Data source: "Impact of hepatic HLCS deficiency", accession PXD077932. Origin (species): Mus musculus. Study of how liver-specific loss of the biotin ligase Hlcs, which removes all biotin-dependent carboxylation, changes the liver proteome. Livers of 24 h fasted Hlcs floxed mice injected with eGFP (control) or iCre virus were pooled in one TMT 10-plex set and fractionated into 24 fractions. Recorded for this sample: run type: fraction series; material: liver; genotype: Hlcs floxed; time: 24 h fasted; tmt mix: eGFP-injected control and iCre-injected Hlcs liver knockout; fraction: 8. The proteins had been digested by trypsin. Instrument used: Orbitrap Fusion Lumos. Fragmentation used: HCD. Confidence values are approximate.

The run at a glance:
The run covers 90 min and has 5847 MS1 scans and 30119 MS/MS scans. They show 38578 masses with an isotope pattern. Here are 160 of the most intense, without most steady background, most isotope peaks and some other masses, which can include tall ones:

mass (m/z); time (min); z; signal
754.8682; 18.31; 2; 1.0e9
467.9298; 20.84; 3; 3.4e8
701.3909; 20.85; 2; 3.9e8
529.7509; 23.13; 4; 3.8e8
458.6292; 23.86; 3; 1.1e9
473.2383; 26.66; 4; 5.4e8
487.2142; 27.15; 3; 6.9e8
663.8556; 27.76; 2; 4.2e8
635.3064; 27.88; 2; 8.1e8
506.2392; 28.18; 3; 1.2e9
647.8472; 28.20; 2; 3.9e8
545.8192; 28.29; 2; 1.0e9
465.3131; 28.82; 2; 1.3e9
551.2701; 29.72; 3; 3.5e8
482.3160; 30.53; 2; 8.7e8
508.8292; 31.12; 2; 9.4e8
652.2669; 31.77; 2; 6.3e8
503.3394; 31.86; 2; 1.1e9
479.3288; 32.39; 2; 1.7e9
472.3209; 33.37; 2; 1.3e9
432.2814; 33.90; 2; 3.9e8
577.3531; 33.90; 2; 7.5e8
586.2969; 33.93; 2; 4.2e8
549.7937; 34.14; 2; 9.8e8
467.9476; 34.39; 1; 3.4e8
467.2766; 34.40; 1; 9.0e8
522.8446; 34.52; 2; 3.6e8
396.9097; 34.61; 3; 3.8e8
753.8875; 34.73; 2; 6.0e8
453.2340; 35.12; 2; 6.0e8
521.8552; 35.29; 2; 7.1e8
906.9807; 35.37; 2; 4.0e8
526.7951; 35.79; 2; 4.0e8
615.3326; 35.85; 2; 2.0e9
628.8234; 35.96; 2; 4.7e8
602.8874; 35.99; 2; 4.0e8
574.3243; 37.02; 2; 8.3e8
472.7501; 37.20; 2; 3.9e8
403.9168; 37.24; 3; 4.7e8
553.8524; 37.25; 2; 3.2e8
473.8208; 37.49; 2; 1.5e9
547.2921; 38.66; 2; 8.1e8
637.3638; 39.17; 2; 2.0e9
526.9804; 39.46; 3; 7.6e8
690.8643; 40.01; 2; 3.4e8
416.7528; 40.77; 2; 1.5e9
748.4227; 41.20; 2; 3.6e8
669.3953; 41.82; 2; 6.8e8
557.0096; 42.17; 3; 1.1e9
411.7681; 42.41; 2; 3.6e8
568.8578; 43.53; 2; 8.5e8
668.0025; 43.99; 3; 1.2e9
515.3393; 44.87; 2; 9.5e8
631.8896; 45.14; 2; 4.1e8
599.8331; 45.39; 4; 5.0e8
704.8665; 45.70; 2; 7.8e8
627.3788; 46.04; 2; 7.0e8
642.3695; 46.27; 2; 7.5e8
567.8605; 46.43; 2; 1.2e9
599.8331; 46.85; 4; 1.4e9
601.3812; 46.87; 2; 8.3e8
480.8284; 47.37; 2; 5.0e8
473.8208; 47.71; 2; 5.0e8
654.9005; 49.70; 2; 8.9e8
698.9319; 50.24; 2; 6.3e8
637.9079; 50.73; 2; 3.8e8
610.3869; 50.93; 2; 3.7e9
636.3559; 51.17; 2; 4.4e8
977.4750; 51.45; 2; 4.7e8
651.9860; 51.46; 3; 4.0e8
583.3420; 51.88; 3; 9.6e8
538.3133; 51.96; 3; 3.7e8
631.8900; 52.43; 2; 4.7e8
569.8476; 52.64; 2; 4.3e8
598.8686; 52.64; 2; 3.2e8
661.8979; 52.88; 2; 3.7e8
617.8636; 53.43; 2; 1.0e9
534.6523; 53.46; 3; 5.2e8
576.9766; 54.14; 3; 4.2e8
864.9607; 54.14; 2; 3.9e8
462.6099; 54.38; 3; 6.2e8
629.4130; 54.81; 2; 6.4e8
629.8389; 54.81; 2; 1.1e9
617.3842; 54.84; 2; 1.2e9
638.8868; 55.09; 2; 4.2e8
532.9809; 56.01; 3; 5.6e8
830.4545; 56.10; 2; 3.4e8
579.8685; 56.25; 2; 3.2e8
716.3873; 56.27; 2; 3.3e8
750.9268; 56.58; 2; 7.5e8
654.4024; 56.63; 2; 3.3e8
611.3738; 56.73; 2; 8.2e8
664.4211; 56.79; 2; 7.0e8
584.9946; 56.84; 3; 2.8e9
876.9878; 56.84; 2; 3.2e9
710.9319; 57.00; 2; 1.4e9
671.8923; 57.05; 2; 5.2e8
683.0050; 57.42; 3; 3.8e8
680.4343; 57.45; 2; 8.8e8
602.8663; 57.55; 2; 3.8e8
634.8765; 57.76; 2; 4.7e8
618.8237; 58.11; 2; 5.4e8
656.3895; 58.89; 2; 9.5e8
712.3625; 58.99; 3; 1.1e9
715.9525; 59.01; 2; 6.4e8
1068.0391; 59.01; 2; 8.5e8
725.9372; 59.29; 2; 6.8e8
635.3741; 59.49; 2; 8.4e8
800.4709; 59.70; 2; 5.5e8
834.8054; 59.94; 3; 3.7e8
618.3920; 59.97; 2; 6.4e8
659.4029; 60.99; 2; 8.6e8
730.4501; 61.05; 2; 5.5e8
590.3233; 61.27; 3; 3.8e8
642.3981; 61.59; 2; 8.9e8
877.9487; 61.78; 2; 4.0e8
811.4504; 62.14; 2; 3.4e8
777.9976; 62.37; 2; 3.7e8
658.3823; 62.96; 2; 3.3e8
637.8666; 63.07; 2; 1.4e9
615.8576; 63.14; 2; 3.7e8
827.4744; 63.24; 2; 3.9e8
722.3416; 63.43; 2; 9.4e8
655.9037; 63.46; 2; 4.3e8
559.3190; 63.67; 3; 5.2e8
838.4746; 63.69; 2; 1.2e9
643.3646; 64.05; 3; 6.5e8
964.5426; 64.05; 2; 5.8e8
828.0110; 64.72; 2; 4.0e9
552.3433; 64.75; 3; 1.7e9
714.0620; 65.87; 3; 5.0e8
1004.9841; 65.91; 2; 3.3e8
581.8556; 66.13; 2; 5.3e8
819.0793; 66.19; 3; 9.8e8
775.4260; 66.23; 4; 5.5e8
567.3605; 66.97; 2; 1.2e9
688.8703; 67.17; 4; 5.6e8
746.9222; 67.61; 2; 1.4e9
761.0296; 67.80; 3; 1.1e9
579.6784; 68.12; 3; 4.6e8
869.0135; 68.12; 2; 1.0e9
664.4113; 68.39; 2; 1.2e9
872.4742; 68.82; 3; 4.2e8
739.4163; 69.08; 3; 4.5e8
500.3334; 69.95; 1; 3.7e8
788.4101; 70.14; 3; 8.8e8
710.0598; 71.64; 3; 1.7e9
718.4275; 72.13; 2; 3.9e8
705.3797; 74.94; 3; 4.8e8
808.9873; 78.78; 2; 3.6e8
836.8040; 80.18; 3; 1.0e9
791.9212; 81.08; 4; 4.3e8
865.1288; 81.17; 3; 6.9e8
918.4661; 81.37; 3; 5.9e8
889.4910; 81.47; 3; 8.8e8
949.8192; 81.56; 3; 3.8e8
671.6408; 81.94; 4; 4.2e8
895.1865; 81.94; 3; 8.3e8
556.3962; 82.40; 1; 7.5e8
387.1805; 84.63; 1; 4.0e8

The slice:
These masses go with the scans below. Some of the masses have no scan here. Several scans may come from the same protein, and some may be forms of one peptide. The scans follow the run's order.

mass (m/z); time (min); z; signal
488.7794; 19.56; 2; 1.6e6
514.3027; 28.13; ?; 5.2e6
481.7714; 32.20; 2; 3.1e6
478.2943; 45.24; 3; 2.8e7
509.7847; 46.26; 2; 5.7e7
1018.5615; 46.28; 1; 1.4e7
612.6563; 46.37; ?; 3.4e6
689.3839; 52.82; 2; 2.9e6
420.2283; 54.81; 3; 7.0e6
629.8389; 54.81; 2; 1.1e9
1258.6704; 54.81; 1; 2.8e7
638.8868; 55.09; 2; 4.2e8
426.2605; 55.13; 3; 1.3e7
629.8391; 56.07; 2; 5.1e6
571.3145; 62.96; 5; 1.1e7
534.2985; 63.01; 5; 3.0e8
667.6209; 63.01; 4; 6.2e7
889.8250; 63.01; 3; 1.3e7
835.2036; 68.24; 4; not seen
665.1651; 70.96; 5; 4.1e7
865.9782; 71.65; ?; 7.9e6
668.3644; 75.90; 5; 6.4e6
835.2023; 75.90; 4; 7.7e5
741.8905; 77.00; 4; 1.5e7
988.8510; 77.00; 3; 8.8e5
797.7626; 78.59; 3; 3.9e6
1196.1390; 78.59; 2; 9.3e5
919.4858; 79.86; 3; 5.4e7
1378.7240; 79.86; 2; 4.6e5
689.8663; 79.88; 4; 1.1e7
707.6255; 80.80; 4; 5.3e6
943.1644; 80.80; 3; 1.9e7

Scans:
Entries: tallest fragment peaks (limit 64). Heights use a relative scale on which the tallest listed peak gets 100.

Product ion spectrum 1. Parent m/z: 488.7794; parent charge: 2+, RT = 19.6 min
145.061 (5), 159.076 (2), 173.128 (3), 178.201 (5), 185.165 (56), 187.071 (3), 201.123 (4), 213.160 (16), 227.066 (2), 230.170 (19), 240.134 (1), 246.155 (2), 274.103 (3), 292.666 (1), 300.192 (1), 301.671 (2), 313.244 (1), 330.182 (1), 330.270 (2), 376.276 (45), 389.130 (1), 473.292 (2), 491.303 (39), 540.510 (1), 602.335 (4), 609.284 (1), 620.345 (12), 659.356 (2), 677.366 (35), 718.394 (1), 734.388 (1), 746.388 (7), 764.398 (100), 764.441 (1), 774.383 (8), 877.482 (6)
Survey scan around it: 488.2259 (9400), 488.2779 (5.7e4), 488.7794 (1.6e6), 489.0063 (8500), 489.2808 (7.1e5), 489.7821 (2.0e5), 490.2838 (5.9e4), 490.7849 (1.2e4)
Peptide matches:
#1 VLSGEDK[+229.1629]	99%
Protein: Alpha globin 1 (Hba-a1, Q91VB8)
Peak assignments: 376.28 y1, 491.30 y2, 620.35 y3, 677.37 y4, 764.40 y5, 877.48 y6, 213.16 b2, 300.19 b3, 473.29 y2-H2O, 602.34 y3-H2O, 659.36 y4-H2O, 330.18 y4-H2O++, 746.39 y5-H2O, 185.17 a2, 145.06 internal-SG, 159.08 internal-GE-CO, 173.13 internal-LS-CO, 187.07 internal-GE, 201.12 internal-LS, 274.10 internal-SGE, 389.13 internal-SGED, 230.17 cleaved tag

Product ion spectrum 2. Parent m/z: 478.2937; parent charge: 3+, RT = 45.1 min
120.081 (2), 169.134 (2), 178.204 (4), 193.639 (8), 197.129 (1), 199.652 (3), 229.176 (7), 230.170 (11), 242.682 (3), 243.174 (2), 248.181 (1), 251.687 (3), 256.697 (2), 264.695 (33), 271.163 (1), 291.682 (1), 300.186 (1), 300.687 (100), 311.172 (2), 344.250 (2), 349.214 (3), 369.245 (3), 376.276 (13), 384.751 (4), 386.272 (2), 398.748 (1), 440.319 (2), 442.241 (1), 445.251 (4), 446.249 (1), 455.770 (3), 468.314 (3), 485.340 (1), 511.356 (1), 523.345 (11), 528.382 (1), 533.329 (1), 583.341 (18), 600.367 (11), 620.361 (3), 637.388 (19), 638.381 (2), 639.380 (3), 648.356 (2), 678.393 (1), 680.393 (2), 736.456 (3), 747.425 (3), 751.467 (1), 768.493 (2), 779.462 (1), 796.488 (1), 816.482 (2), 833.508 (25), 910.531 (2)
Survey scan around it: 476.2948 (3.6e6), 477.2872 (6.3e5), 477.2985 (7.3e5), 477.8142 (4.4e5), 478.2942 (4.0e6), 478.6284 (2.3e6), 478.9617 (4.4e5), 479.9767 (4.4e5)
Peptide matches:
#1 [+229.1629]-RVDPVNFK[+229.1629]	99%
Protein: Alpha globin 1 (Hba-a1, Q91VB8) (or a close relative)
Peak assignments: 376.28 y1, 523.35 y2, 637.39 y3, 736.46 y4, 833.51 y5, 386.27 b1, 193.64 b1++, 485.34 b2, 243.17 b2++, 600.37 b3, 300.69 b3++, 349.21 b4++, 796.49 b5, 398.75 b5++, 910.53 b6, 455.77 b6++, 620.36 y3-NH3, 816.48 y5-NH3, 468.31 b2-NH3, 583.34 b3-NH3, 291.68 b3-H2O++, 680.39 b4-NH3, 779.46 b5-NH3, 768.49 a5, 169.13 internal-PV-CO, 197.13 internal-PV, 311.17 internal-PVN, 120.08 F immonium, 230.17 cleaved tag

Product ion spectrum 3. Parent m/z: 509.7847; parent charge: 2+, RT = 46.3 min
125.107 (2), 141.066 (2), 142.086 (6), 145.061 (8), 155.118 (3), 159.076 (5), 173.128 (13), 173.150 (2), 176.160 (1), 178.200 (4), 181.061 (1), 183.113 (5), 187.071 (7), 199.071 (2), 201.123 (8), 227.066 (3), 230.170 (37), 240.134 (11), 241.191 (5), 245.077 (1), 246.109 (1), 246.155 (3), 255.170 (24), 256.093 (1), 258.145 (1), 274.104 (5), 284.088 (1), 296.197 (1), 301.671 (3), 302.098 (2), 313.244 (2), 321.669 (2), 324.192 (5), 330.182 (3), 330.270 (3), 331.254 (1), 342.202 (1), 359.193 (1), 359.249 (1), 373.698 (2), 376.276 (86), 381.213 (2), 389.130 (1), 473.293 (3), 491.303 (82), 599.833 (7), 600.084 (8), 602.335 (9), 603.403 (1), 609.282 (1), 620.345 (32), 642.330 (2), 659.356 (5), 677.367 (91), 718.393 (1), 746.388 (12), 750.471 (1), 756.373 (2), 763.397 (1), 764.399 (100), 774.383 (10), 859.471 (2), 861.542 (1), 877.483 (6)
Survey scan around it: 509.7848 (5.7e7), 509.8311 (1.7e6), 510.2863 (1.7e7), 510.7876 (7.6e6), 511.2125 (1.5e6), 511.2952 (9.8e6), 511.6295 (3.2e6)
Relative to scan 1, this peptide measures about 42.01 Da heavier. Recurring here: scan 1's y1, y2, y3, y4, y5 and y6. Moved by the same mass: that scan's b2 to 255.17, b3 to 342.20.
Peptide matches:
#1 [+42.0106]-VLSGEDK[+229.1629]	99%
Protein: Alpha globin 1 (Hba-a1, Q91VB8)
Peak assignments: 376.28 y1, 491.30 y2, 620.35 y3, 677.37 y4, 764.40 y5, 877.48 y6, 142.09 b1, 255.17 b2, 342.20 b3, 359.25 y1-NH3, 473.29 y2-H2O, 602.34 y3-H2O, 659.36 y4-H2O, 330.18 y4-H2O++, 746.39 y5-H2O, 373.70 y5-H2O++, 859.47 y6-H2O, 324.19 b3-H2O, 381.21 b4-H2O, 145.06 internal-SG, 159.08 internal-GE-CO, 173.13 internal-LS-CO, 183.11 internal-LS-H2O, 187.07 internal-GE, 201.12 internal-LS, 227.07 internal-ED-H2O, 240.13 internal-LSG-H2O, 245.08 internal-ED, 256.09 internal-SGE-H2O, 258.15 internal-LSG, 274.10 internal-SGE, 284.09 internal-GED-H2O, 302.10 internal-GED, 389.13 internal-SGED, 230.17 cleaved tag

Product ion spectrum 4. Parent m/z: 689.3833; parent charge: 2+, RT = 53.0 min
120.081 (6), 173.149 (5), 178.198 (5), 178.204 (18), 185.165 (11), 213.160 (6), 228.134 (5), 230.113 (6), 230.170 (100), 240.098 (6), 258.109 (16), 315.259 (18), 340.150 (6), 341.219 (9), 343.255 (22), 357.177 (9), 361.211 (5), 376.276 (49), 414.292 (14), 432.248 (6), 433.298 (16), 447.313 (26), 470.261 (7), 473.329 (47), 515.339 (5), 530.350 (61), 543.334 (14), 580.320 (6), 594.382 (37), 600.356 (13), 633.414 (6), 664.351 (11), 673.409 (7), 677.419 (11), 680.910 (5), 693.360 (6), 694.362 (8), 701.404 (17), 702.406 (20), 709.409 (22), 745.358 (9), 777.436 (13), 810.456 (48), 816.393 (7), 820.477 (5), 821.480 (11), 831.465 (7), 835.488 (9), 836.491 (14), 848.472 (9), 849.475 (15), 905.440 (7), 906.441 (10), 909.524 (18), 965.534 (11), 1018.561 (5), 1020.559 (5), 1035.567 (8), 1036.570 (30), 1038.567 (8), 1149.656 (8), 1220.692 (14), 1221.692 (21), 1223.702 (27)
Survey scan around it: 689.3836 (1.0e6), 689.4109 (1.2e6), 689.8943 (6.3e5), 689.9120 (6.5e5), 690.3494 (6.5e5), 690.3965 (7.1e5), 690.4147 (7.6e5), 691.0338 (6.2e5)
Peptide matches: no reliable match

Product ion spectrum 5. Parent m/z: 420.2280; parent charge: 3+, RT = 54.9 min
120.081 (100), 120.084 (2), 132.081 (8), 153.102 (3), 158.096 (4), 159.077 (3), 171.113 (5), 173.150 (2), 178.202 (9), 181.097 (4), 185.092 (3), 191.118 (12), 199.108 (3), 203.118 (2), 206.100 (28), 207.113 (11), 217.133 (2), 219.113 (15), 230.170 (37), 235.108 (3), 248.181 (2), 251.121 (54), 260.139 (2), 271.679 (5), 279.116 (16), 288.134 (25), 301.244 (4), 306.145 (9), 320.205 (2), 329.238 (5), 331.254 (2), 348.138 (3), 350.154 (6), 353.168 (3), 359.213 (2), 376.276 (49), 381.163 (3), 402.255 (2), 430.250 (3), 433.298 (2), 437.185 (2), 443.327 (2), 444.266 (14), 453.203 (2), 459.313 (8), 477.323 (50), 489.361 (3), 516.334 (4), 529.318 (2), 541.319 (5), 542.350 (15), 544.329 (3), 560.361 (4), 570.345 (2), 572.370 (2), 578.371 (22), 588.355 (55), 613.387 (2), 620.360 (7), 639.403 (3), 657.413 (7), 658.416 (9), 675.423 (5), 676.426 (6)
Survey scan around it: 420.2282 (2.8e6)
Peptide matches:
#1 MFASFPTTK[+229.1629]	99%
Protein: Alpha globin 1 (Hba-a1, Q91VB8)
Peak assignments: 376.28 y1, 477.32 y2, 578.37 y3, 675.42 y4, 279.12 b2, 350.15 b3, 437.19 b4, 459.31 y2-H2O, 560.36 y3-H2O, 657.41 y4-H2O, 251.12 a2, 159.08 internal-AS, 171.11 internal-PT-CO, 181.10 internal-PT-H2O, 191.12 internal-FA-CO, 199.11 internal-PT, 207.11 internal-SF-CO, 219.11 internal-FA, 235.11 internal-SF, 288.13 internal-FAS-H2O, 306.15 internal-FAS, 120.08 F immonium, 230.17 cleaved tag

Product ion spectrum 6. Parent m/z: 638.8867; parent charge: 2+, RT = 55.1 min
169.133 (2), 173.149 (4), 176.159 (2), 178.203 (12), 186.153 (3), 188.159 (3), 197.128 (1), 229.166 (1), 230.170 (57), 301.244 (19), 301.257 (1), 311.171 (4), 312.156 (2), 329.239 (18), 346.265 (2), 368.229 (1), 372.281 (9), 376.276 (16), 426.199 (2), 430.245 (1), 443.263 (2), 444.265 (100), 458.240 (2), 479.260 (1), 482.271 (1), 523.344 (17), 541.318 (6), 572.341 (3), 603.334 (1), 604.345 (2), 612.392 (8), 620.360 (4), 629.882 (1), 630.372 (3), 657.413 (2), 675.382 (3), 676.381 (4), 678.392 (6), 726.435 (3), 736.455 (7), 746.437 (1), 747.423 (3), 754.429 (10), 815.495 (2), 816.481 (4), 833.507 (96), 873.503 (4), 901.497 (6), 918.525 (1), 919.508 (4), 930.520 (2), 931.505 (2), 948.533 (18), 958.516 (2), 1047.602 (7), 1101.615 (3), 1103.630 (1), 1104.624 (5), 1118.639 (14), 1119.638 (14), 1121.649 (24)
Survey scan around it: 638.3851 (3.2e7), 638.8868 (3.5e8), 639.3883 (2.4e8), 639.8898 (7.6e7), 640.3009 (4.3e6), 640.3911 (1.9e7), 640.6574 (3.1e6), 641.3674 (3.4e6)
Against scan 2, the neutral mass is about 156.10 Da lighter. Recurring here: scan 2's y1, y2, y4 and y5. Shifted by that mass: that scan's b2 to 329.24 (b1 here), b3 to 444.27 (b2 here), b6 to 754.43 (b5 here).
Peptide matches:
#1 [+229.1629]-VDPVNFK[+229.1629]	98%
Protein: Alpha globin 1 (Hba-a1, Q91VB8) (or a close relative)
Peak assignments: 376.28 y1, 523.34 y2, 736.46 y4, 833.51 y5, 948.53 y6, 329.24 b1, 444.27 b2, 541.32 b3, 754.43 b5, 901.50 b6, 620.36 y3-NH3, 816.48 y5-NH3, 930.52 y6-H2O, 931.51 y6-NH3, 301.24 a1, 726.44 a5, 873.50 a6, 629.88 prec-H2O++, 630.37 prec-NH3++, 169.13 internal-PV-CO, 197.13 internal-PV, 311.17 internal-PVN, 312.16 internal-DPV, 426.20 internal-DPVN, 458.24 internal-PVNF, 230.17 cleaved tag

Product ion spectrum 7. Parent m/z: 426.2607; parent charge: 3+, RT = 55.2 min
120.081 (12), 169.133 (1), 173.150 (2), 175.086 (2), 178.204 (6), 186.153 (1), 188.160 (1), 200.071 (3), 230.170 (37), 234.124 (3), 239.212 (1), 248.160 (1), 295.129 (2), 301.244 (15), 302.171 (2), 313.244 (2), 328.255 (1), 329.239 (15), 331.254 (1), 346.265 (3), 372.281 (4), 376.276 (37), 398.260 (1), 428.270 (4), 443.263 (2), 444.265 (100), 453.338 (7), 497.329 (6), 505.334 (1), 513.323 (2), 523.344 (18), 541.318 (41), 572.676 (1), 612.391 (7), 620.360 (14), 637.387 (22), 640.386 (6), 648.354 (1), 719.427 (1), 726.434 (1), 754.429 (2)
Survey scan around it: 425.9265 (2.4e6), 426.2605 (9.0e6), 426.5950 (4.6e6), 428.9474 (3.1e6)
The same neutral mass as scan 6, in a different charge state and at about the same time. Recurring here: that scan's b1, b2, b3, b5, y1 and y2.
Peptide matches:
#1 [+229.1629]-VDPVNFK[+229.1629]	99%
Protein: Alpha globin 1 (Hba-a1, Q91VB8) (or a close relative)
Peak assignments: 376.28 y1, 523.34 y2, 637.39 y3, 329.24 b1, 444.27 b2, 541.32 b3, 640.39 b4, 754.43 b5, 505.33 y2-H2O, 620.36 y3-NH3, 719.43 y4-NH3, 301.24 a1, 513.32 a3, 612.39 a4, 726.43 a5, 120.08 F immonium, 230.17 cleaved tag

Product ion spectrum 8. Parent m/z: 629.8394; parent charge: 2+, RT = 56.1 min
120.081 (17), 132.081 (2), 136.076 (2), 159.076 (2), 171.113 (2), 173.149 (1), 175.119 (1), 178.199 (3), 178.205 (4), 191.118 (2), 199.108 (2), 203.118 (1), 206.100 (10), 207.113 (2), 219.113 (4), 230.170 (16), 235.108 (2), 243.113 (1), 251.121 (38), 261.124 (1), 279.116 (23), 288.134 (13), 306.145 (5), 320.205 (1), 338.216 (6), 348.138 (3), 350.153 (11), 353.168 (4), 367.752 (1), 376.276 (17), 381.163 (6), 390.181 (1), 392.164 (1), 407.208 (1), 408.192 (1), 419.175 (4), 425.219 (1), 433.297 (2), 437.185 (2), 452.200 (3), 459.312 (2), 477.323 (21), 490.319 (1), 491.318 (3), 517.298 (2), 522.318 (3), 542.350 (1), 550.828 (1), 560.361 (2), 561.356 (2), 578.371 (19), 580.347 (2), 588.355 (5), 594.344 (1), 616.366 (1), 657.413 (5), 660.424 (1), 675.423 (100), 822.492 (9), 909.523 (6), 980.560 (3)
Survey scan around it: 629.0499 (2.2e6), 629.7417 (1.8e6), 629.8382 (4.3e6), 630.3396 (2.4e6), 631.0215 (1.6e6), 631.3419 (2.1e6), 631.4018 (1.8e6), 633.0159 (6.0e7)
Same neutral mass as scan 5, at another charge. Recurring here: scan 5's b2, b3, b4, y1, y2, y3 and y4.
Peptide matches:
#1 MFASFPTTK[+229.1629]	99%
Protein: Alpha globin 1 (Hba-a1, Q91VB8)
Peak assignments: 376.28 y1, 477.32 y2, 578.37 y3, 675.42 y4, 338.22 y4++, 822.49 y5, 909.52 y6, 980.56 y7, 279.12 b2, 350.15 b3, 437.19 b4, 459.31 y2-H2O, 560.36 y3-H2O, 657.41 y4-H2O, 419.18 b4-H2O, 251.12 a2, 159.08 internal-AS, 171.11 internal-PT-CO, 191.12 internal-FA-CO, 199.11 internal-PT, 207.11 internal-SF-CO, 219.11 internal-FA, 235.11 internal-SF, 288.13 internal-FAS-H2O, 306.15 internal-FAS, 120.08 F immonium, 230.17 cleaved tag

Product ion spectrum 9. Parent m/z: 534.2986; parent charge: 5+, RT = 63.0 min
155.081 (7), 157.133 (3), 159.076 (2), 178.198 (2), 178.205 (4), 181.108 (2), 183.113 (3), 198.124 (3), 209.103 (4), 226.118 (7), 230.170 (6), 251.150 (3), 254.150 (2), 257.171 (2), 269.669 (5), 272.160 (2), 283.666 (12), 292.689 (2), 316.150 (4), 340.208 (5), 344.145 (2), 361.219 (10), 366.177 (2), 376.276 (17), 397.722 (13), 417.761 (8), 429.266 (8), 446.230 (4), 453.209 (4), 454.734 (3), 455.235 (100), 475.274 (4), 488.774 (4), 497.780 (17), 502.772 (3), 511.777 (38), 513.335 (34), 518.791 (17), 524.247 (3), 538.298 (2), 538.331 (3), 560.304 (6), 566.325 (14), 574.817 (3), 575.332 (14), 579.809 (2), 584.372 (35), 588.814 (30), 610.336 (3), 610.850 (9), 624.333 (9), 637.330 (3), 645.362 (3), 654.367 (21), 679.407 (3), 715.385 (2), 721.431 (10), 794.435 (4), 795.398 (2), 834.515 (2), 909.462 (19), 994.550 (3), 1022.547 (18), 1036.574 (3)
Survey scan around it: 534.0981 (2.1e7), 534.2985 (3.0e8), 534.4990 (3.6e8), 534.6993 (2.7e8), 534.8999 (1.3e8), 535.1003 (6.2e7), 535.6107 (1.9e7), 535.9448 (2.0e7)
Peptide matches:
#1 [+229.1629]-AAGHLDDLPGALSALSDLHAHK[+229.1629]	99%
Protein: Alpha globin 1 (Hba-a1, Q91VB8)
Peak assignments: 376.28 y1, 513.34 y2, 257.17 y2++, 584.37 y3, 292.69 y3++, 721.43 y4, 361.22 y4++, 834.52 y5, 417.76 y5++, 475.27 y6++, 1036.57 y7, 518.79 y7++, 575.33 y8++, 610.85 y9++, 654.37 y10++, 429.27 b3, 566.33 b4, 283.67 b4++, 679.41 b5, 340.21 b5++, 794.44 b6, 397.72 b6++, 909.46 b7, 455.24 b7++, 1022.55 b8, 511.78 b8++, 560.30 b9++, 588.81 b10++, 624.33 b11++, 645.36 y10-H2O++, 446.23 b7-H2O++, 502.77 b8-H2O++, 579.81 b10-H2O++, 715.39 b13-H2O++, 538.33 a4, 994.55 a8, 155.08 internal-PG, 159.08 internal-SA, 181.11 internal-HA-CO, 209.10 internal-HA, 226.12 internal-PGA, 251.15 internal-HL, 254.15 internal-ALS-H2O, 272.16 internal-ALS, 316.15 internal-LSD, 344.15 internal-LDD, 366.18 internal-HLD, 453.21 internal-SDLH, 230.17 cleaved tag

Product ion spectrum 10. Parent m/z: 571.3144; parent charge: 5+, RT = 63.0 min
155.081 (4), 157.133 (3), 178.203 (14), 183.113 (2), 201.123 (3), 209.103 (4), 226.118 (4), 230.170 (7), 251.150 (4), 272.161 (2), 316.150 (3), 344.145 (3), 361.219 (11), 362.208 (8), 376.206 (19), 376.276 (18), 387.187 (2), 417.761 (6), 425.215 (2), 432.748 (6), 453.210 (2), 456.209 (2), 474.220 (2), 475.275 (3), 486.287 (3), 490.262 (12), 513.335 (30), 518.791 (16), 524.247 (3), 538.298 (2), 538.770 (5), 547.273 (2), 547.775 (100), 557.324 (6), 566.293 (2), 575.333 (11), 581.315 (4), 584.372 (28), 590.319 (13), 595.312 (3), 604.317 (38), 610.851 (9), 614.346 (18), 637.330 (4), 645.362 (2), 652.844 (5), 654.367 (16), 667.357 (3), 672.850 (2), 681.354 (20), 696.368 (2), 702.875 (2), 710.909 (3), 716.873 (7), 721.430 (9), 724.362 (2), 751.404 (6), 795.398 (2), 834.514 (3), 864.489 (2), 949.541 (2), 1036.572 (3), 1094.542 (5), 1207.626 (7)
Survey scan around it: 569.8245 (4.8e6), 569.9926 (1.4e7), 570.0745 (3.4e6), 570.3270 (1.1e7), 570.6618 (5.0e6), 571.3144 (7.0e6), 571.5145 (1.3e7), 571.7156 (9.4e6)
Against scan 9, this peptide measures about 185.08 Da heavier. Recurring here: scan 9's y5, y5++, y6++, y7, y7++, y8++, y9++ and y10++. Shifted by that mass, divided by the ion's charge: scan 9's b3 to 614.35 (b5 here), b4 to 751.40 (b6 here), b4++ to 376.21 (b6++ here), b5 to 864.49 (b7 here), b5++ to 432.75 (b7++ here).
Peptide matches:
#1 [+229.1629]-ANAAGHLDDLPGALSALSDLHAHK[+229.1629]	99%
Protein: Alpha globin 1 (Hba-a1, Q91VB8)
Peak assignments: 376.28 y1, 513.34 y2, 584.37 y3, 721.43 y4, 361.22 y4++, 834.51 y5, 417.76 y5++, 949.54 y6, 475.28 y6++, 1036.57 y7, 518.79 y7++, 575.33 y8++, 610.85 y9++, 654.37 y10++, 710.91 y11++, 486.29 b3, 557.32 b4, 614.35 b5, 751.40 b6, 376.21 b6++, 864.49 b7, 432.75 b7++, 490.26 b8++, 1094.54 b9, 547.78 b9++, 1207.63 b10, 604.32 b10++, 652.84 b11++, 681.35 b12++, 716.87 b13++, 645.36 y10-H2O++, 538.77 b9-H2O++, 595.31 b10-H2O++, 155.08 internal-PG, 183.11 internal-LS-H2O, 201.12 internal-LS, 209.10 internal-HA, 226.12 internal-PGA, 251.15 internal-HL, 272.16 internal-ALS, 316.15 internal-LSD, 344.15 internal-LDD, 387.19 internal-ALSD, 453.21 internal-SDLH, 230.17 cleaved tag

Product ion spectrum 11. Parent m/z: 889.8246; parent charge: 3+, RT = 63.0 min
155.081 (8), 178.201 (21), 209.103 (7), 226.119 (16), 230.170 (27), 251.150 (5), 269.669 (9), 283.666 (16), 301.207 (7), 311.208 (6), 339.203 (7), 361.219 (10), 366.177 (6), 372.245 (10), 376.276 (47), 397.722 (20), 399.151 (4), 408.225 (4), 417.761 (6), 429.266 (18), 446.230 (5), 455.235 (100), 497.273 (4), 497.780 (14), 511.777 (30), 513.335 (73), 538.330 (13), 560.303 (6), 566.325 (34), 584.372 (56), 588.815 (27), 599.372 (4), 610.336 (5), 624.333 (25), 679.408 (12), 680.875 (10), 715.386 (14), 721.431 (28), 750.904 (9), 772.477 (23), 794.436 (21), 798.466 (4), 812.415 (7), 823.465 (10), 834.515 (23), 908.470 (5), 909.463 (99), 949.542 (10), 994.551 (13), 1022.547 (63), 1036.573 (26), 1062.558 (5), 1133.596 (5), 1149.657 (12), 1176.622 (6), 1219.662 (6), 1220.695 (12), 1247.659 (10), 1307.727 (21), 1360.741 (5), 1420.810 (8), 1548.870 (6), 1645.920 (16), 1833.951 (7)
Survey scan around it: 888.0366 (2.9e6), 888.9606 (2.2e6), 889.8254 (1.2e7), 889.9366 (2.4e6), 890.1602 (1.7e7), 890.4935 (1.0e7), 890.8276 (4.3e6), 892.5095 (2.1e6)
The same neutral mass as scan 9, at another charge and at about the same time. Shared peaks include scan 9's y1, y2, y3, y4, y4++, y5, y5++ and y7.
Peptide matches:
#1 [+229.1629]-AAGHLDDLPGALSALSDLHAHK[+229.1629]	99%
Protein: Alpha globin 1 (Hba-a1, Q91VB8)
Peak assignments: 376.28 y1, 513.34 y2, 584.37 y3, 721.43 y4, 361.22 y4++, 834.52 y5, 417.76 y5++, 949.54 y6, 1036.57 y7, 1149.66 y8, 1220.70 y9, 1307.73 y10, 1420.81 y11, 1548.87 y13, 1645.92 y14, 823.47 y14++, 301.21 b1, 372.25 b2, 429.27 b3, 566.33 b4, 283.67 b4++, 679.41 b5, 794.44 b6, 397.72 b6++, 909.46 b7, 455.24 b7++, 1022.55 b8, 511.78 b8++, 560.30 b9++, 1176.62 b10, 588.82 b10++, 1247.66 b11, 624.33 b11++, 1360.74 b12, 680.88 b12++, 1833.95 b17, 446.23 b7-H2O++, 715.39 b13-H2O++, 750.90 b14-H2O++, 908.47 b17-H2O++, 538.33 a4, 994.55 a8, 1219.66 a11, 155.08 internal-PG, 209.10 internal-HA, 226.12 internal-PGA, 251.15 internal-HL, 339.20 internal-LPGA, 366.18 internal-HLD, 497.27 internal-PGALSA, 230.17 cleaved tag

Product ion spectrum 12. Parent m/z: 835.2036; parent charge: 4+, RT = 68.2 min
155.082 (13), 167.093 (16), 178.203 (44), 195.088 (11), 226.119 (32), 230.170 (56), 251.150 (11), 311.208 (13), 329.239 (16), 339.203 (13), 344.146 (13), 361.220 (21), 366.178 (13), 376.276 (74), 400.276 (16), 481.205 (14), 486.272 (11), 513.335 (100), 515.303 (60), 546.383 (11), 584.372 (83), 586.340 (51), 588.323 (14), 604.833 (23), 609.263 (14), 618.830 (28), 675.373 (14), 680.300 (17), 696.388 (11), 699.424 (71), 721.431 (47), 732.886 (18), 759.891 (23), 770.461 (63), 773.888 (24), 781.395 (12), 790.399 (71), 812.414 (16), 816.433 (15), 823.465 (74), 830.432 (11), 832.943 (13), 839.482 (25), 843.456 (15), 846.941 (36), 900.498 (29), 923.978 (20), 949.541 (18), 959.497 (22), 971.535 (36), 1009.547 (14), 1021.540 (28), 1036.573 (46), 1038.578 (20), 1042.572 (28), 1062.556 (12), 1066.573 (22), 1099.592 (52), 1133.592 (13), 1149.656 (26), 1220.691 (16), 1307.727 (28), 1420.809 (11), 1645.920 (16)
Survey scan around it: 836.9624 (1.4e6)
Peptide matches: none found

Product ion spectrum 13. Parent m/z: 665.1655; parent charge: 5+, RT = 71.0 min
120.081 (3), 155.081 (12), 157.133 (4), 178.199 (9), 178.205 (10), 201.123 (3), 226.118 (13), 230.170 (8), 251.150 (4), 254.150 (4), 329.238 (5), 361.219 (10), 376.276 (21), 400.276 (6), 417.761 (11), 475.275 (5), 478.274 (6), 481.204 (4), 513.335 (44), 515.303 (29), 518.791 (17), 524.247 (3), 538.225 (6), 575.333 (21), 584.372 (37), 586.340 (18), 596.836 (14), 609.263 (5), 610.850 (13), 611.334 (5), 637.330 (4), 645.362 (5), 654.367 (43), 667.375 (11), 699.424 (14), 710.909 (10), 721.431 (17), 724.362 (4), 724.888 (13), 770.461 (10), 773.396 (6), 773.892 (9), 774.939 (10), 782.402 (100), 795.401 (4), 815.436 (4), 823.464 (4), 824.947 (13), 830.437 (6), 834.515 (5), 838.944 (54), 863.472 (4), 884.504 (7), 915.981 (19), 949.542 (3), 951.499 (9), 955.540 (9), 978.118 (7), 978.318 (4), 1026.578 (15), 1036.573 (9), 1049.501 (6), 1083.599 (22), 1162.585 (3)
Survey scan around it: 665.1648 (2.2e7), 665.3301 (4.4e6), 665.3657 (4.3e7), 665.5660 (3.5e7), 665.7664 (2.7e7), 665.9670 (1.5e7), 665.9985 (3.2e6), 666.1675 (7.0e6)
Against scan 10, this peptide measures about 469.26 Da heavier. The peaks in common include scan 10's y6, y6++, y7, y7++, y8++, y9++, y10++ and y11++. Shifted by that mass, divided by the ion's charge: scan 10's b3 to 955.54 (b8 here), b4 to 1026.58 (b9 here), b5 to 1083.60 (b10 here), b7++ to 667.38 (b12++ here), b8++ to 724.89 (b13++ here).
Peptide matches:
#1 [+229.1629]-VADALANAAGHLDDLPGALSALSDLHAHK[+229.1629]	99%
Protein: Alpha globin 1 (Hba-a1, Q91VB8)
Peak assignments: 376.28 y1, 513.34 y2, 584.37 y3, 721.43 y4, 361.22 y4++, 834.52 y5, 417.76 y5++, 949.54 y6, 475.28 y6++, 1036.57 y7, 518.79 y7++, 575.33 y8++, 610.85 y9++, 654.37 y10++, 710.91 y11++, 774.94 y13++, 823.46 y14++, 329.24 b1, 400.28 b2, 515.30 b3, 586.34 b4, 699.42 b5, 770.46 b6, 884.50 b7, 955.54 b8, 1026.58 b9, 1083.60 b10, 667.38 b12++, 724.89 b13++, 782.40 b14++, 838.94 b15++, 915.98 b17++, 951.50 b18++, 645.36 y10-H2O++, 773.40 b14-H2O++, 773.89 b14-NH3++, 830.44 b15-NH3++, 155.08 internal-PG, 201.12 internal-LS, 226.12 internal-PGA, 251.15 internal-HL, 481.20 internal-HLDD, 230.17 cleaved tag

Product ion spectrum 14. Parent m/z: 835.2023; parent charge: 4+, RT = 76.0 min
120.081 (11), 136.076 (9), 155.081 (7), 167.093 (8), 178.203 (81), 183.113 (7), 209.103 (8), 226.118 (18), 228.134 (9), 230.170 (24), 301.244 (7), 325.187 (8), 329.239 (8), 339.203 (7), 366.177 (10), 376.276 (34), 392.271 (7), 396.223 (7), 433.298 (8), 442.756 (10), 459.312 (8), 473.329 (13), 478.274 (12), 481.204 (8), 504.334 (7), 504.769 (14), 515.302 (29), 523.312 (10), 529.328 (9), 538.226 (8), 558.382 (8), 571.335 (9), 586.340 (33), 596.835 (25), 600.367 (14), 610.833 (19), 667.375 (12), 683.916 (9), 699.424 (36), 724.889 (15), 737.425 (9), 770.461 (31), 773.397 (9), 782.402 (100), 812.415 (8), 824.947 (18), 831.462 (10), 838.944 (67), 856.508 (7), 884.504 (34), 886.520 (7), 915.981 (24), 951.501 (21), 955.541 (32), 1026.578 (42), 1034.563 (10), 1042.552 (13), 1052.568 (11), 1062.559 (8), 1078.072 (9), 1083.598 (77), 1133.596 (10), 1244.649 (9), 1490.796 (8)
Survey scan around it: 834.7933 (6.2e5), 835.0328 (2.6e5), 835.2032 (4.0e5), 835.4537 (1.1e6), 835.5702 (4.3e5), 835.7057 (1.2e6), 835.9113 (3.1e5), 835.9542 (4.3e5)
Against scan 13, this peptide measures about 15.99 Da heavier. Shared peaks include scan 13's b10, b12++, b13++, b14++, b15++, b17++, b18++ and y1. Shifted by that mass, divided by the ion's charge: that scan's y2 to 529.33, y3 to 600.37, y4 to 737.43, y7 to 1052.57, y14++ to 831.46.
Peptide matches:
#1 [+229.1629]-VADALANAAGHLDDLPGALSALSDLHAH[+15.9949]K[+229.1629]	90%
Protein: Alpha globin 1 (Hba-a1, Q91VB8)
Peak assignments: 376.28 y1, 529.33 y2, 600.37 y3, 737.43 y4, 1052.57 y7, 831.46 y14++, 329.24 b1, 515.30 b3, 586.34 b4, 699.42 b5, 770.46 b6, 884.50 b7, 955.54 b8, 1026.58 b9, 1083.60 b10, 610.83 b11++, 667.38 b12++, 724.89 b13++, 782.40 b14++, 838.94 b15++, 915.98 b17++, 951.50 b18++, 1244.65 b24++, 1034.56 y7-H2O, 773.40 b14-H2O++, 1042.55 b20-H2O++, 1078.07 b21-H2O++, 301.24 a1, 856.51 a7, 155.08 internal-PG, 209.10 internal-HA, 226.12 internal-PGA, 339.20 internal-LPGA, 366.18 internal-HLD, 481.20 internal-HLDD, 230.17 cleaved tag

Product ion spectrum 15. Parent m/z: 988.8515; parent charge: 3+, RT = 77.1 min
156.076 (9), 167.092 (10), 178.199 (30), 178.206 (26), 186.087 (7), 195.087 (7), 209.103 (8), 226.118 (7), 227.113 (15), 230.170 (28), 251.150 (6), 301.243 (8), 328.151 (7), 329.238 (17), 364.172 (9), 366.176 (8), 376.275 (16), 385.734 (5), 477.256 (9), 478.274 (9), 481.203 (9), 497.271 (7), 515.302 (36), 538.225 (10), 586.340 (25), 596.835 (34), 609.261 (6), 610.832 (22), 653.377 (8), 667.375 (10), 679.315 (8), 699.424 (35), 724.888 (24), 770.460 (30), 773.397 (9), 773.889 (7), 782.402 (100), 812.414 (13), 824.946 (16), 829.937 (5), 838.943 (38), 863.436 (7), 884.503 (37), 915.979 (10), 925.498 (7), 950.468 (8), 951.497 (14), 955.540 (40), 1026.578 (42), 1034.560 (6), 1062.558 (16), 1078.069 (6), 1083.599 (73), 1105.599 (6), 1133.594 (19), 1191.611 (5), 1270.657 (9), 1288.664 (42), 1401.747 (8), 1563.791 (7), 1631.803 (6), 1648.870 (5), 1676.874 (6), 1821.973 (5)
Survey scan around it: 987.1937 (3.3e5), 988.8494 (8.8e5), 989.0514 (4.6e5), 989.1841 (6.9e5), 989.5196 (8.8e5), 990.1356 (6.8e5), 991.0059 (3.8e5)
Relative to scan 13, this peptide measures about 357.26 Da lighter. Recurring here: that scan's b9, b10, b12++, b13++, b14++, b15++, b17++ and b18++. Moved by the same mass: that scan's y2 to 156.08 (y1 here), y3 to 227.11 (y2 here), y4 to 364.17 (y3 here), y5 to 477.26 (y4 here), y7 to 679.32 (y6 here).
Peptide matches:
#1 [+229.1629]-VADALANAAGHLDDLPGALSALSDLHAH	99%
Protein: Alpha globin 1 (Hba-a1, Q91VB8)
Peak assignments: 156.08 y1, 227.11 y2, 364.17 y3, 477.26 y4, 679.32 y6, 863.44 y8, 950.47 y9, 1191.61 y12, 1288.66 y13, 1401.75 y14, 1631.80 y16, 329.24 b1, 515.30 b3, 586.34 b4, 699.42 b5, 770.46 b6, 884.50 b7, 955.54 b8, 1026.58 b9, 1083.60 b10, 610.83 b11++, 667.38 b12++, 724.89 b13++, 1563.79 b14, 782.40 b14++, 1676.87 b15, 838.94 b15++, 915.98 b17++, 951.50 b18++, 209.10 y2-H2O, 1270.66 y13-H2O, 773.40 b14-H2O++, 773.89 b14-NH3++, 829.94 b15-H2O++, 1078.07 b21-H2O++, 301.24 a1, 167.09 internal-GH-CO, 186.09 internal-AN, 195.09 internal-GH, 226.12 internal-PGA, 251.15 internal-HL, 366.18 internal-HLD, 481.20 internal-HLDD, 497.27 internal-PGALSA, 230.17 cleaved tag

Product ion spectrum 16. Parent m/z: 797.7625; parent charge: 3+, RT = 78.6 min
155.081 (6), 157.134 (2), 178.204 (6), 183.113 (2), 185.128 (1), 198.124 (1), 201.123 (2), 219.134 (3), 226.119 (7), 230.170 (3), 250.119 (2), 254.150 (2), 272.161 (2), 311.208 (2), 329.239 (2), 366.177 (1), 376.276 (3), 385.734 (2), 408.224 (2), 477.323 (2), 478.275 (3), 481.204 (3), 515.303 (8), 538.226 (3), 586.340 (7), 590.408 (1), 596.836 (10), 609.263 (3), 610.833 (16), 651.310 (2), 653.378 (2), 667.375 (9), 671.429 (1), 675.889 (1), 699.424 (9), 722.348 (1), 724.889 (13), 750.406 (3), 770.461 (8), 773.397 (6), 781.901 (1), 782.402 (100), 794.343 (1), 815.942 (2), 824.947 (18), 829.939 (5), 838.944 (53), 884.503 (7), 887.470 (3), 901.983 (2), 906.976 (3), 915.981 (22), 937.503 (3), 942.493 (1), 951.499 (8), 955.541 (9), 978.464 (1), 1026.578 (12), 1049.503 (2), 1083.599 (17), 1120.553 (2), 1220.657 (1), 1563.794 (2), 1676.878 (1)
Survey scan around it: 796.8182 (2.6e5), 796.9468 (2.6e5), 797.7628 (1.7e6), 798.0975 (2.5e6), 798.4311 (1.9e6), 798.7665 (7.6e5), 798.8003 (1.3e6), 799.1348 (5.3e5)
Against scan 15, this peptide measures about 573.27 Da lighter. The peaks in common include that scan's b12++, b13++, b14, b14++, b15, b15++, b17++ and b18++.
Peptide matches:
#1 [+229.1629]-VADALANAAGHLDDLPGALSALS	99%
Protein: Alpha globin 1 (Hba-a1, Q91VB8)
Peak assignments: 219.13 y2, 329.24 b1, 515.30 b3, 586.34 b4, 699.42 b5, 770.46 b6, 884.50 b7, 955.54 b8, 1026.58 b9, 1083.60 b10, 1220.66 b11, 610.83 b11++, 667.38 b12++, 724.89 b13++, 1563.79 b14, 782.40 b14++, 1676.88 b15, 838.94 b15++, 887.47 b16++, 915.98 b17++, 951.50 b18++, 201.12 y2-H2O, 272.16 y3-H2O, 773.40 b14-H2O++, 829.94 b15-H2O++, 906.98 b17-H2O++, 942.49 b18-H2O++, 671.43 a5, 155.08 internal-PG, 157.13 internal-AL-CO, 185.13 internal-AL, 226.12 internal-PGA, 366.18 internal-HLD, 481.20 internal-HLDD, 230.17 cleaved tag

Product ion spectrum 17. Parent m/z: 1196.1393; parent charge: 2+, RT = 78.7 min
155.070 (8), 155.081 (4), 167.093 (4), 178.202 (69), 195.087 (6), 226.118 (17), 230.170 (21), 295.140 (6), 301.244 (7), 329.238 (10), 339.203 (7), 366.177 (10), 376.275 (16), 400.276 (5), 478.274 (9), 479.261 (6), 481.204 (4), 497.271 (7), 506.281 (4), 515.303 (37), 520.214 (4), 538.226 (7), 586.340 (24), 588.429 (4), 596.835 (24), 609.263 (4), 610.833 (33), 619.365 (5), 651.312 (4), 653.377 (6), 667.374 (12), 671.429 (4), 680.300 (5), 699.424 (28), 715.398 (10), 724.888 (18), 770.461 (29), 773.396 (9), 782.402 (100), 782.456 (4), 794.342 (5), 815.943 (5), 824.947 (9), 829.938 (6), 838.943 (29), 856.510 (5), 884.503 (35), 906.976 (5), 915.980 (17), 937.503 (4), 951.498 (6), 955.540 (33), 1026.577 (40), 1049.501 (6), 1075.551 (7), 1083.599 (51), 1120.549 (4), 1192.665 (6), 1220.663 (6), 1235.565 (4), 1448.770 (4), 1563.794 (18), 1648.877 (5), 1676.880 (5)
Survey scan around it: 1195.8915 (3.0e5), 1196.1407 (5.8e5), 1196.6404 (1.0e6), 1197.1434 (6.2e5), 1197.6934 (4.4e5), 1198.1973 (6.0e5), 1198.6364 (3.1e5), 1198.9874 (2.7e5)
Same neutral mass as scan 16, in a different charge state and at about the same time. Shared peaks include scan 16's b12++, b13++, b14, b14++, b15, b15++, b17++ and b18++.
Peptide matches:
#1 [+229.1629]-VADALANAAGHLDDLPGALSALS	99%
Protein: Alpha globin 1 (Hba-a1, Q91VB8)
Peak assignments: 715.40 y8, 329.24 b1, 400.28 b2, 515.30 b3, 586.34 b4, 699.42 b5, 770.46 b6, 884.50 b7, 955.54 b8, 1026.58 b9, 1083.60 b10, 1220.66 b11, 610.83 b11++, 667.37 b12++, 1448.77 b13, 724.89 b13++, 1563.79 b14, 782.40 b14++, 1676.88 b15, 838.94 b15++, 915.98 b17++, 951.50 b18++, 773.40 b14-H2O++, 829.94 b15-H2O++, 906.98 b17-H2O++, 301.24 a1, 671.43 a5, 856.51 a7, 1192.67 a11, 1648.88 a15, 155.08 internal-PG, 167.09 internal-GH-CO, 195.09 internal-GH, 226.12 internal-PGA, 339.20 internal-LPGA, 366.18 internal-HLD, 481.20 internal-HLDD, 497.27 internal-PGALSA, 230.17 cleaved tag

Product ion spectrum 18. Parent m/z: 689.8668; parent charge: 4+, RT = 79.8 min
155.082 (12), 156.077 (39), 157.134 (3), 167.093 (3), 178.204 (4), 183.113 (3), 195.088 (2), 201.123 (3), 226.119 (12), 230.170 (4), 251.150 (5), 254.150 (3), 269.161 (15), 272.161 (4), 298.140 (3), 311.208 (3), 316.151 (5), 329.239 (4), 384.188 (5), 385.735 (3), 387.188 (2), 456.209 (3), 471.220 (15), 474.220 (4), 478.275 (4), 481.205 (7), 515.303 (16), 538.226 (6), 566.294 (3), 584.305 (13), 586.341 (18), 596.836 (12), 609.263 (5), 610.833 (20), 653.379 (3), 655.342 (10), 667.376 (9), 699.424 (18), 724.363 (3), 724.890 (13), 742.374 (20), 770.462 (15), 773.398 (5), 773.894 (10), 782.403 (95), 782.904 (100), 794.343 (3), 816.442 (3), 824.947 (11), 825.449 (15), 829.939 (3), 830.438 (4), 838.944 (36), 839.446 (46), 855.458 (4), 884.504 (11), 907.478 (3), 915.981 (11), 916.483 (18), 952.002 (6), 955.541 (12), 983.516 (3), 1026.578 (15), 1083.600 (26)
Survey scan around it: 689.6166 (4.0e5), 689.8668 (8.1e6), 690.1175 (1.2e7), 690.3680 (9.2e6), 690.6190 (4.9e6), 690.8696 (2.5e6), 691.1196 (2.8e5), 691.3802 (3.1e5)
Relative to scan 15, this peptide measures about 208.09 Da lighter. The peaks in common include scan 15's b10, b11++, b12++, b13++, b14++, b15++, b17++ and y1. Shifted by that mass: scan 15's y4 to 269.16 (y2 here), y6 to 471.22 (y4 here), y8 to 655.34 (y6 here), y9 to 742.37 (y7 here), y12 to 983.52 (y10 here).
Peptide matches:
#1 [+229.1629]-VADALANAAGHLDDLPGALSALSDLH	99%
Protein: Alpha globin 1 (Hba-a1, Q91VB8)
Peak assignments: 156.08 y1, 269.16 y2, 384.19 y3, 471.22 y4, 584.31 y5, 655.34 y6, 742.37 y7, 855.46 y8, 983.52 y10, 329.24 b1, 515.30 b3, 586.34 b4, 699.42 b5, 770.46 b6, 884.50 b7, 955.54 b8, 1026.58 b9, 1083.60 b10, 610.83 b11++, 667.38 b12++, 724.89 b13++, 782.40 b14++, 838.94 b15++, 915.98 b17++, 251.15 y2-H2O, 566.29 y5-H2O, 773.40 b14-H2O++, 773.89 b14-NH3++, 829.94 b15-H2O++, 830.44 b15-NH3++, 155.08 internal-PG, 167.09 internal-GH-CO, 183.11 internal-LS-H2O, 195.09 internal-GH, 201.12 internal-LS, 226.12 internal-PGA, 254.15 internal-ALS-H2O, 272.16 internal-ALS, 298.14 internal-LSD-H2O, 316.15 internal-LSD, 387.19 internal-ALSD, 481.21 internal-HLDD, 230.17 cleaved tag, 782.90 b14++ iso1, 839.45 b15++ iso1, 916.48 b17++ iso1

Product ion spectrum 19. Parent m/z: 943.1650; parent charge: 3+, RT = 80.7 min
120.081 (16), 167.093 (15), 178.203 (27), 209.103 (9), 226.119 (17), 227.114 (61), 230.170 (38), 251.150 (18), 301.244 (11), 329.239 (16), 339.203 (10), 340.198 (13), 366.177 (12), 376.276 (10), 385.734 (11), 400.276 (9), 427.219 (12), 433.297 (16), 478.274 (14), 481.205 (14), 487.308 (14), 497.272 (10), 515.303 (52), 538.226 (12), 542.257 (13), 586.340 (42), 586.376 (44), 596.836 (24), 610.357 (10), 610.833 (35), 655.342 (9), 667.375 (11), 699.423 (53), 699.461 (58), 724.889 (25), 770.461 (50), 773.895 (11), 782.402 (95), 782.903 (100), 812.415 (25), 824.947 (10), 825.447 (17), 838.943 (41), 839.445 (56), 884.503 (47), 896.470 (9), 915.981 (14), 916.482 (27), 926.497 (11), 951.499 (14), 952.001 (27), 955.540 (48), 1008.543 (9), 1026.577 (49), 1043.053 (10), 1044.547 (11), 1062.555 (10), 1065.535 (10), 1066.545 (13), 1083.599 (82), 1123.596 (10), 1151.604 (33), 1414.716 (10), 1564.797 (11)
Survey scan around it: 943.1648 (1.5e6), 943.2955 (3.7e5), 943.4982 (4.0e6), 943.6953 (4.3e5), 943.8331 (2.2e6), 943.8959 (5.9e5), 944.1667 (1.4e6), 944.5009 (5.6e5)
Relative to scan 18, the neutral mass is about 71.04 Da heavier. Recurring here: scan 18's b9, b10, b11++, b12++, b13++, b14++, b15++ and b17++. Moved by the same mass: scan 18's y1 to 227.11 (y2 here), y2 to 340.20 (y3 here), y4 to 542.26 (y5 here), y5 to 655.34 (y6 here), y8 to 926.50 (y9 here).
Peptide matches:
#1 [+229.1629]-VADALANAAGHLDDLPGALSALSDLHA	99%
Protein: Alpha globin 1 (Hba-a1, Q91VB8)
Peak assignments: 227.11 y2, 340.20 y3, 542.26 y5, 655.34 y6, 926.50 y9, 1151.60 y12, 329.24 b1, 400.28 b2, 515.30 b3, 586.34 b4, 699.42 b5, 770.46 b6, 884.50 b7, 955.54 b8, 1026.58 b9, 1083.60 b10, 610.83 b11++, 667.38 b12++, 724.89 b13++, 782.40 b14++, 838.94 b15++, 915.98 b17++, 951.50 b18++, 209.10 y2-H2O, 773.90 b14-NH3++, 1043.05 b20-NH3++, 301.24 a1, 487.31 a3, 226.12 internal-PGA, 251.15 internal-HL, 339.20 internal-LPGA, 366.18 internal-HLD, 481.21 internal-HLDD, 497.27 internal-PGALSA, 230.17 cleaved tag, 782.90 b14++ iso1, 839.45 b15++ iso1, 916.48 b17++ iso1, 952.00 b18++ iso1

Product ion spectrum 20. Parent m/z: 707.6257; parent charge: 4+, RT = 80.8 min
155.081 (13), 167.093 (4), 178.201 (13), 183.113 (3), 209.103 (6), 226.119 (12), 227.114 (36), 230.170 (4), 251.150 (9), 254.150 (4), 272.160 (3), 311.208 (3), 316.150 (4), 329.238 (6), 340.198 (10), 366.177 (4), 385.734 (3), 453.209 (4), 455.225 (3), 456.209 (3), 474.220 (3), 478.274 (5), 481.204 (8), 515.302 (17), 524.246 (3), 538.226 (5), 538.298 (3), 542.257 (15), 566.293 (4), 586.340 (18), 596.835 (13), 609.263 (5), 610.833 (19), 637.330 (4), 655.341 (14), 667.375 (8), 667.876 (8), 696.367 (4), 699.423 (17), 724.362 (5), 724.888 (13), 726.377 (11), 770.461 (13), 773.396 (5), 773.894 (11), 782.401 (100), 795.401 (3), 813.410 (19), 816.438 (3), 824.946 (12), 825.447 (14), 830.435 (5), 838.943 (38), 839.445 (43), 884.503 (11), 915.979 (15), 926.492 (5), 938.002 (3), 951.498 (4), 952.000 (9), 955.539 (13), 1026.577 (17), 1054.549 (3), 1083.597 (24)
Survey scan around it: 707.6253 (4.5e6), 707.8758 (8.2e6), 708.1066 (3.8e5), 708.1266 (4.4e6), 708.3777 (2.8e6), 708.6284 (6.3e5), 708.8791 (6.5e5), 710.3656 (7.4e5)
Same neutral mass as scan 19, at another charge and at about the same time. Shared peaks include scan 19's b15++, b17++, b18++, y2, y3, y5, y6 and y9.
Peptide matches:
#1 [+229.1629]-VADALANAAGHLDDLPGALSALSDLHA	99%
Protein: Alpha globin 1 (Hba-a1, Q91VB8)
Peak assignments: 227.11 y2, 340.20 y3, 455.23 y4, 542.26 y5, 655.34 y6, 726.38 y7, 813.41 y8, 926.49 y9, 1054.55 y11, 329.24 b1, 515.30 b3, 586.34 b4, 699.42 b5, 770.46 b6, 884.50 b7, 955.54 b8, 1026.58 b9, 1083.60 b10, 610.83 b11++, 667.38 b12++, 724.89 b13++, 782.40 b14++, 838.94 b15++, 915.98 b17++, 951.50 b18++, 209.10 y2-H2O, 524.25 y5-H2O, 637.33 y6-H2O, 795.40 y8-H2O, 773.40 b14-H2O++, 773.89 b14-NH3++, 830.44 b15-NH3++, 155.08 internal-PG, 226.12 internal-PGA, 251.15 internal-HL, 254.15 internal-ALS-H2O, 272.16 internal-ALS, 316.15 internal-LSD, 366.18 internal-HLD, 453.21 internal-SDLH, 481.20 internal-HLDD, 230.17 cleaved tag, 667.88 b12++ iso1, 839.45 b15++ iso1

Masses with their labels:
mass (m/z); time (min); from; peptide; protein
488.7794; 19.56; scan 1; VLSGEDK[+229.1629]; Hba-a1
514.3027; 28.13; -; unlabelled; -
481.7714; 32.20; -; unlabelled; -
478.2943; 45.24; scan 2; [+229.1629]-RVDPVNFK[+229.1629]; Hba-a1 (or a close relative)
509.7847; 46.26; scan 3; [+42.0106]-VLSGEDK[+229.1629]; Hba-a1
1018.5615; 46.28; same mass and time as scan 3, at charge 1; [+42.0106]-VLSGEDK[+229.1629]; Hba-a1
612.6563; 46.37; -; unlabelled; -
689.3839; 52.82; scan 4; unlabelled; -
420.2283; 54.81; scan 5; MFASFPTTK[+229.1629]; Hba-a1
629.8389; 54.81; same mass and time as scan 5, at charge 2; MFASFPTTK[+229.1629]; Hba-a1
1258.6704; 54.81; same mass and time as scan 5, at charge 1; MFASFPTTK[+229.1629]; Hba-a1
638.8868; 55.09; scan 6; [+229.1629]-VDPVNFK[+229.1629]; Hba-a1 (or a close relative)
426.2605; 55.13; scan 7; [+229.1629]-VDPVNFK[+229.1629]; Hba-a1 (or a close relative)
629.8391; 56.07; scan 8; MFASFPTTK[+229.1629]; Hba-a1
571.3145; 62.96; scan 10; [+229.1629]-ANAAGHLDDLPGALSALSDLHAHK[+229.1629]; Hba-a1
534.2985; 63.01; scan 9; [+229.1629]-AAGHLDDLPGALSALSDLHAHK[+229.1629]; Hba-a1
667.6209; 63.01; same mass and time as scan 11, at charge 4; [+229.1629]-AAGHLDDLPGALSALSDLHAHK[+229.1629]; Hba-a1
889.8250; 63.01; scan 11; [+229.1629]-AAGHLDDLPGALSALSDLHAHK[+229.1629]; Hba-a1
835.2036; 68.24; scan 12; unlabelled; -
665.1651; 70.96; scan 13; [+229.1629]-VADALANAAGHLDDLPGALSALSDLHAHK[+229.1629]; Hba-a1
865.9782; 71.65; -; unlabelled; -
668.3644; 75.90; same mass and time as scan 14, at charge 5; [+229.1629]-VADALANAAGHLDDLPGALSALSDLHAH[+15.9949]K[+229.1629]; Hba-a1
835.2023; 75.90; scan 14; [+229.1629]-VADALANAAGHLDDLPGALSALSDLHAH[+15.9949]K[+229.1629]; Hba-a1
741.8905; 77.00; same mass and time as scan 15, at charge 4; [+229.1629]-VADALANAAGHLDDLPGALSALSDLHAH; Hba-a1
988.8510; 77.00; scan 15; [+229.1629]-VADALANAAGHLDDLPGALSALSDLHAH; Hba-a1
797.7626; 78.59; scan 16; [+229.1629]-VADALANAAGHLDDLPGALSALS; Hba-a1
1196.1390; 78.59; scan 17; [+229.1629]-VADALANAAGHLDDLPGALSALS; Hba-a1
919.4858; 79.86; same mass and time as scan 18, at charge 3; [+229.1629]-VADALANAAGHLDDLPGALSALSDLH; Hba-a1
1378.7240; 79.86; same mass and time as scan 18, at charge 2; [+229.1629]-VADALANAAGHLDDLPGALSALSDLH; Hba-a1
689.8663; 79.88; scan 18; [+229.1629]-VADALANAAGHLDDLPGALSALSDLH; Hba-a1
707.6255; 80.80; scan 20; [+229.1629]-VADALANAAGHLDDLPGALSALSDLHA; Hba-a1
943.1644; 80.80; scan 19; [+229.1629]-VADALANAAGHLDDLPGALSALSDLHA; Hba-a1

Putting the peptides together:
- Scans 1, 2, 3, 5, 6, 7, 8, 9, 10, 11, 13, 14, 15, 16, 17, 18, 19 and 20: 11 peptides of Alpha globin 1 (Hba-a1, Q91VB8). These scans cover residues 2-8, 33-41, 63-91 and 93-100 of its 142 residues. 2 of the peptides could also come from a close relative.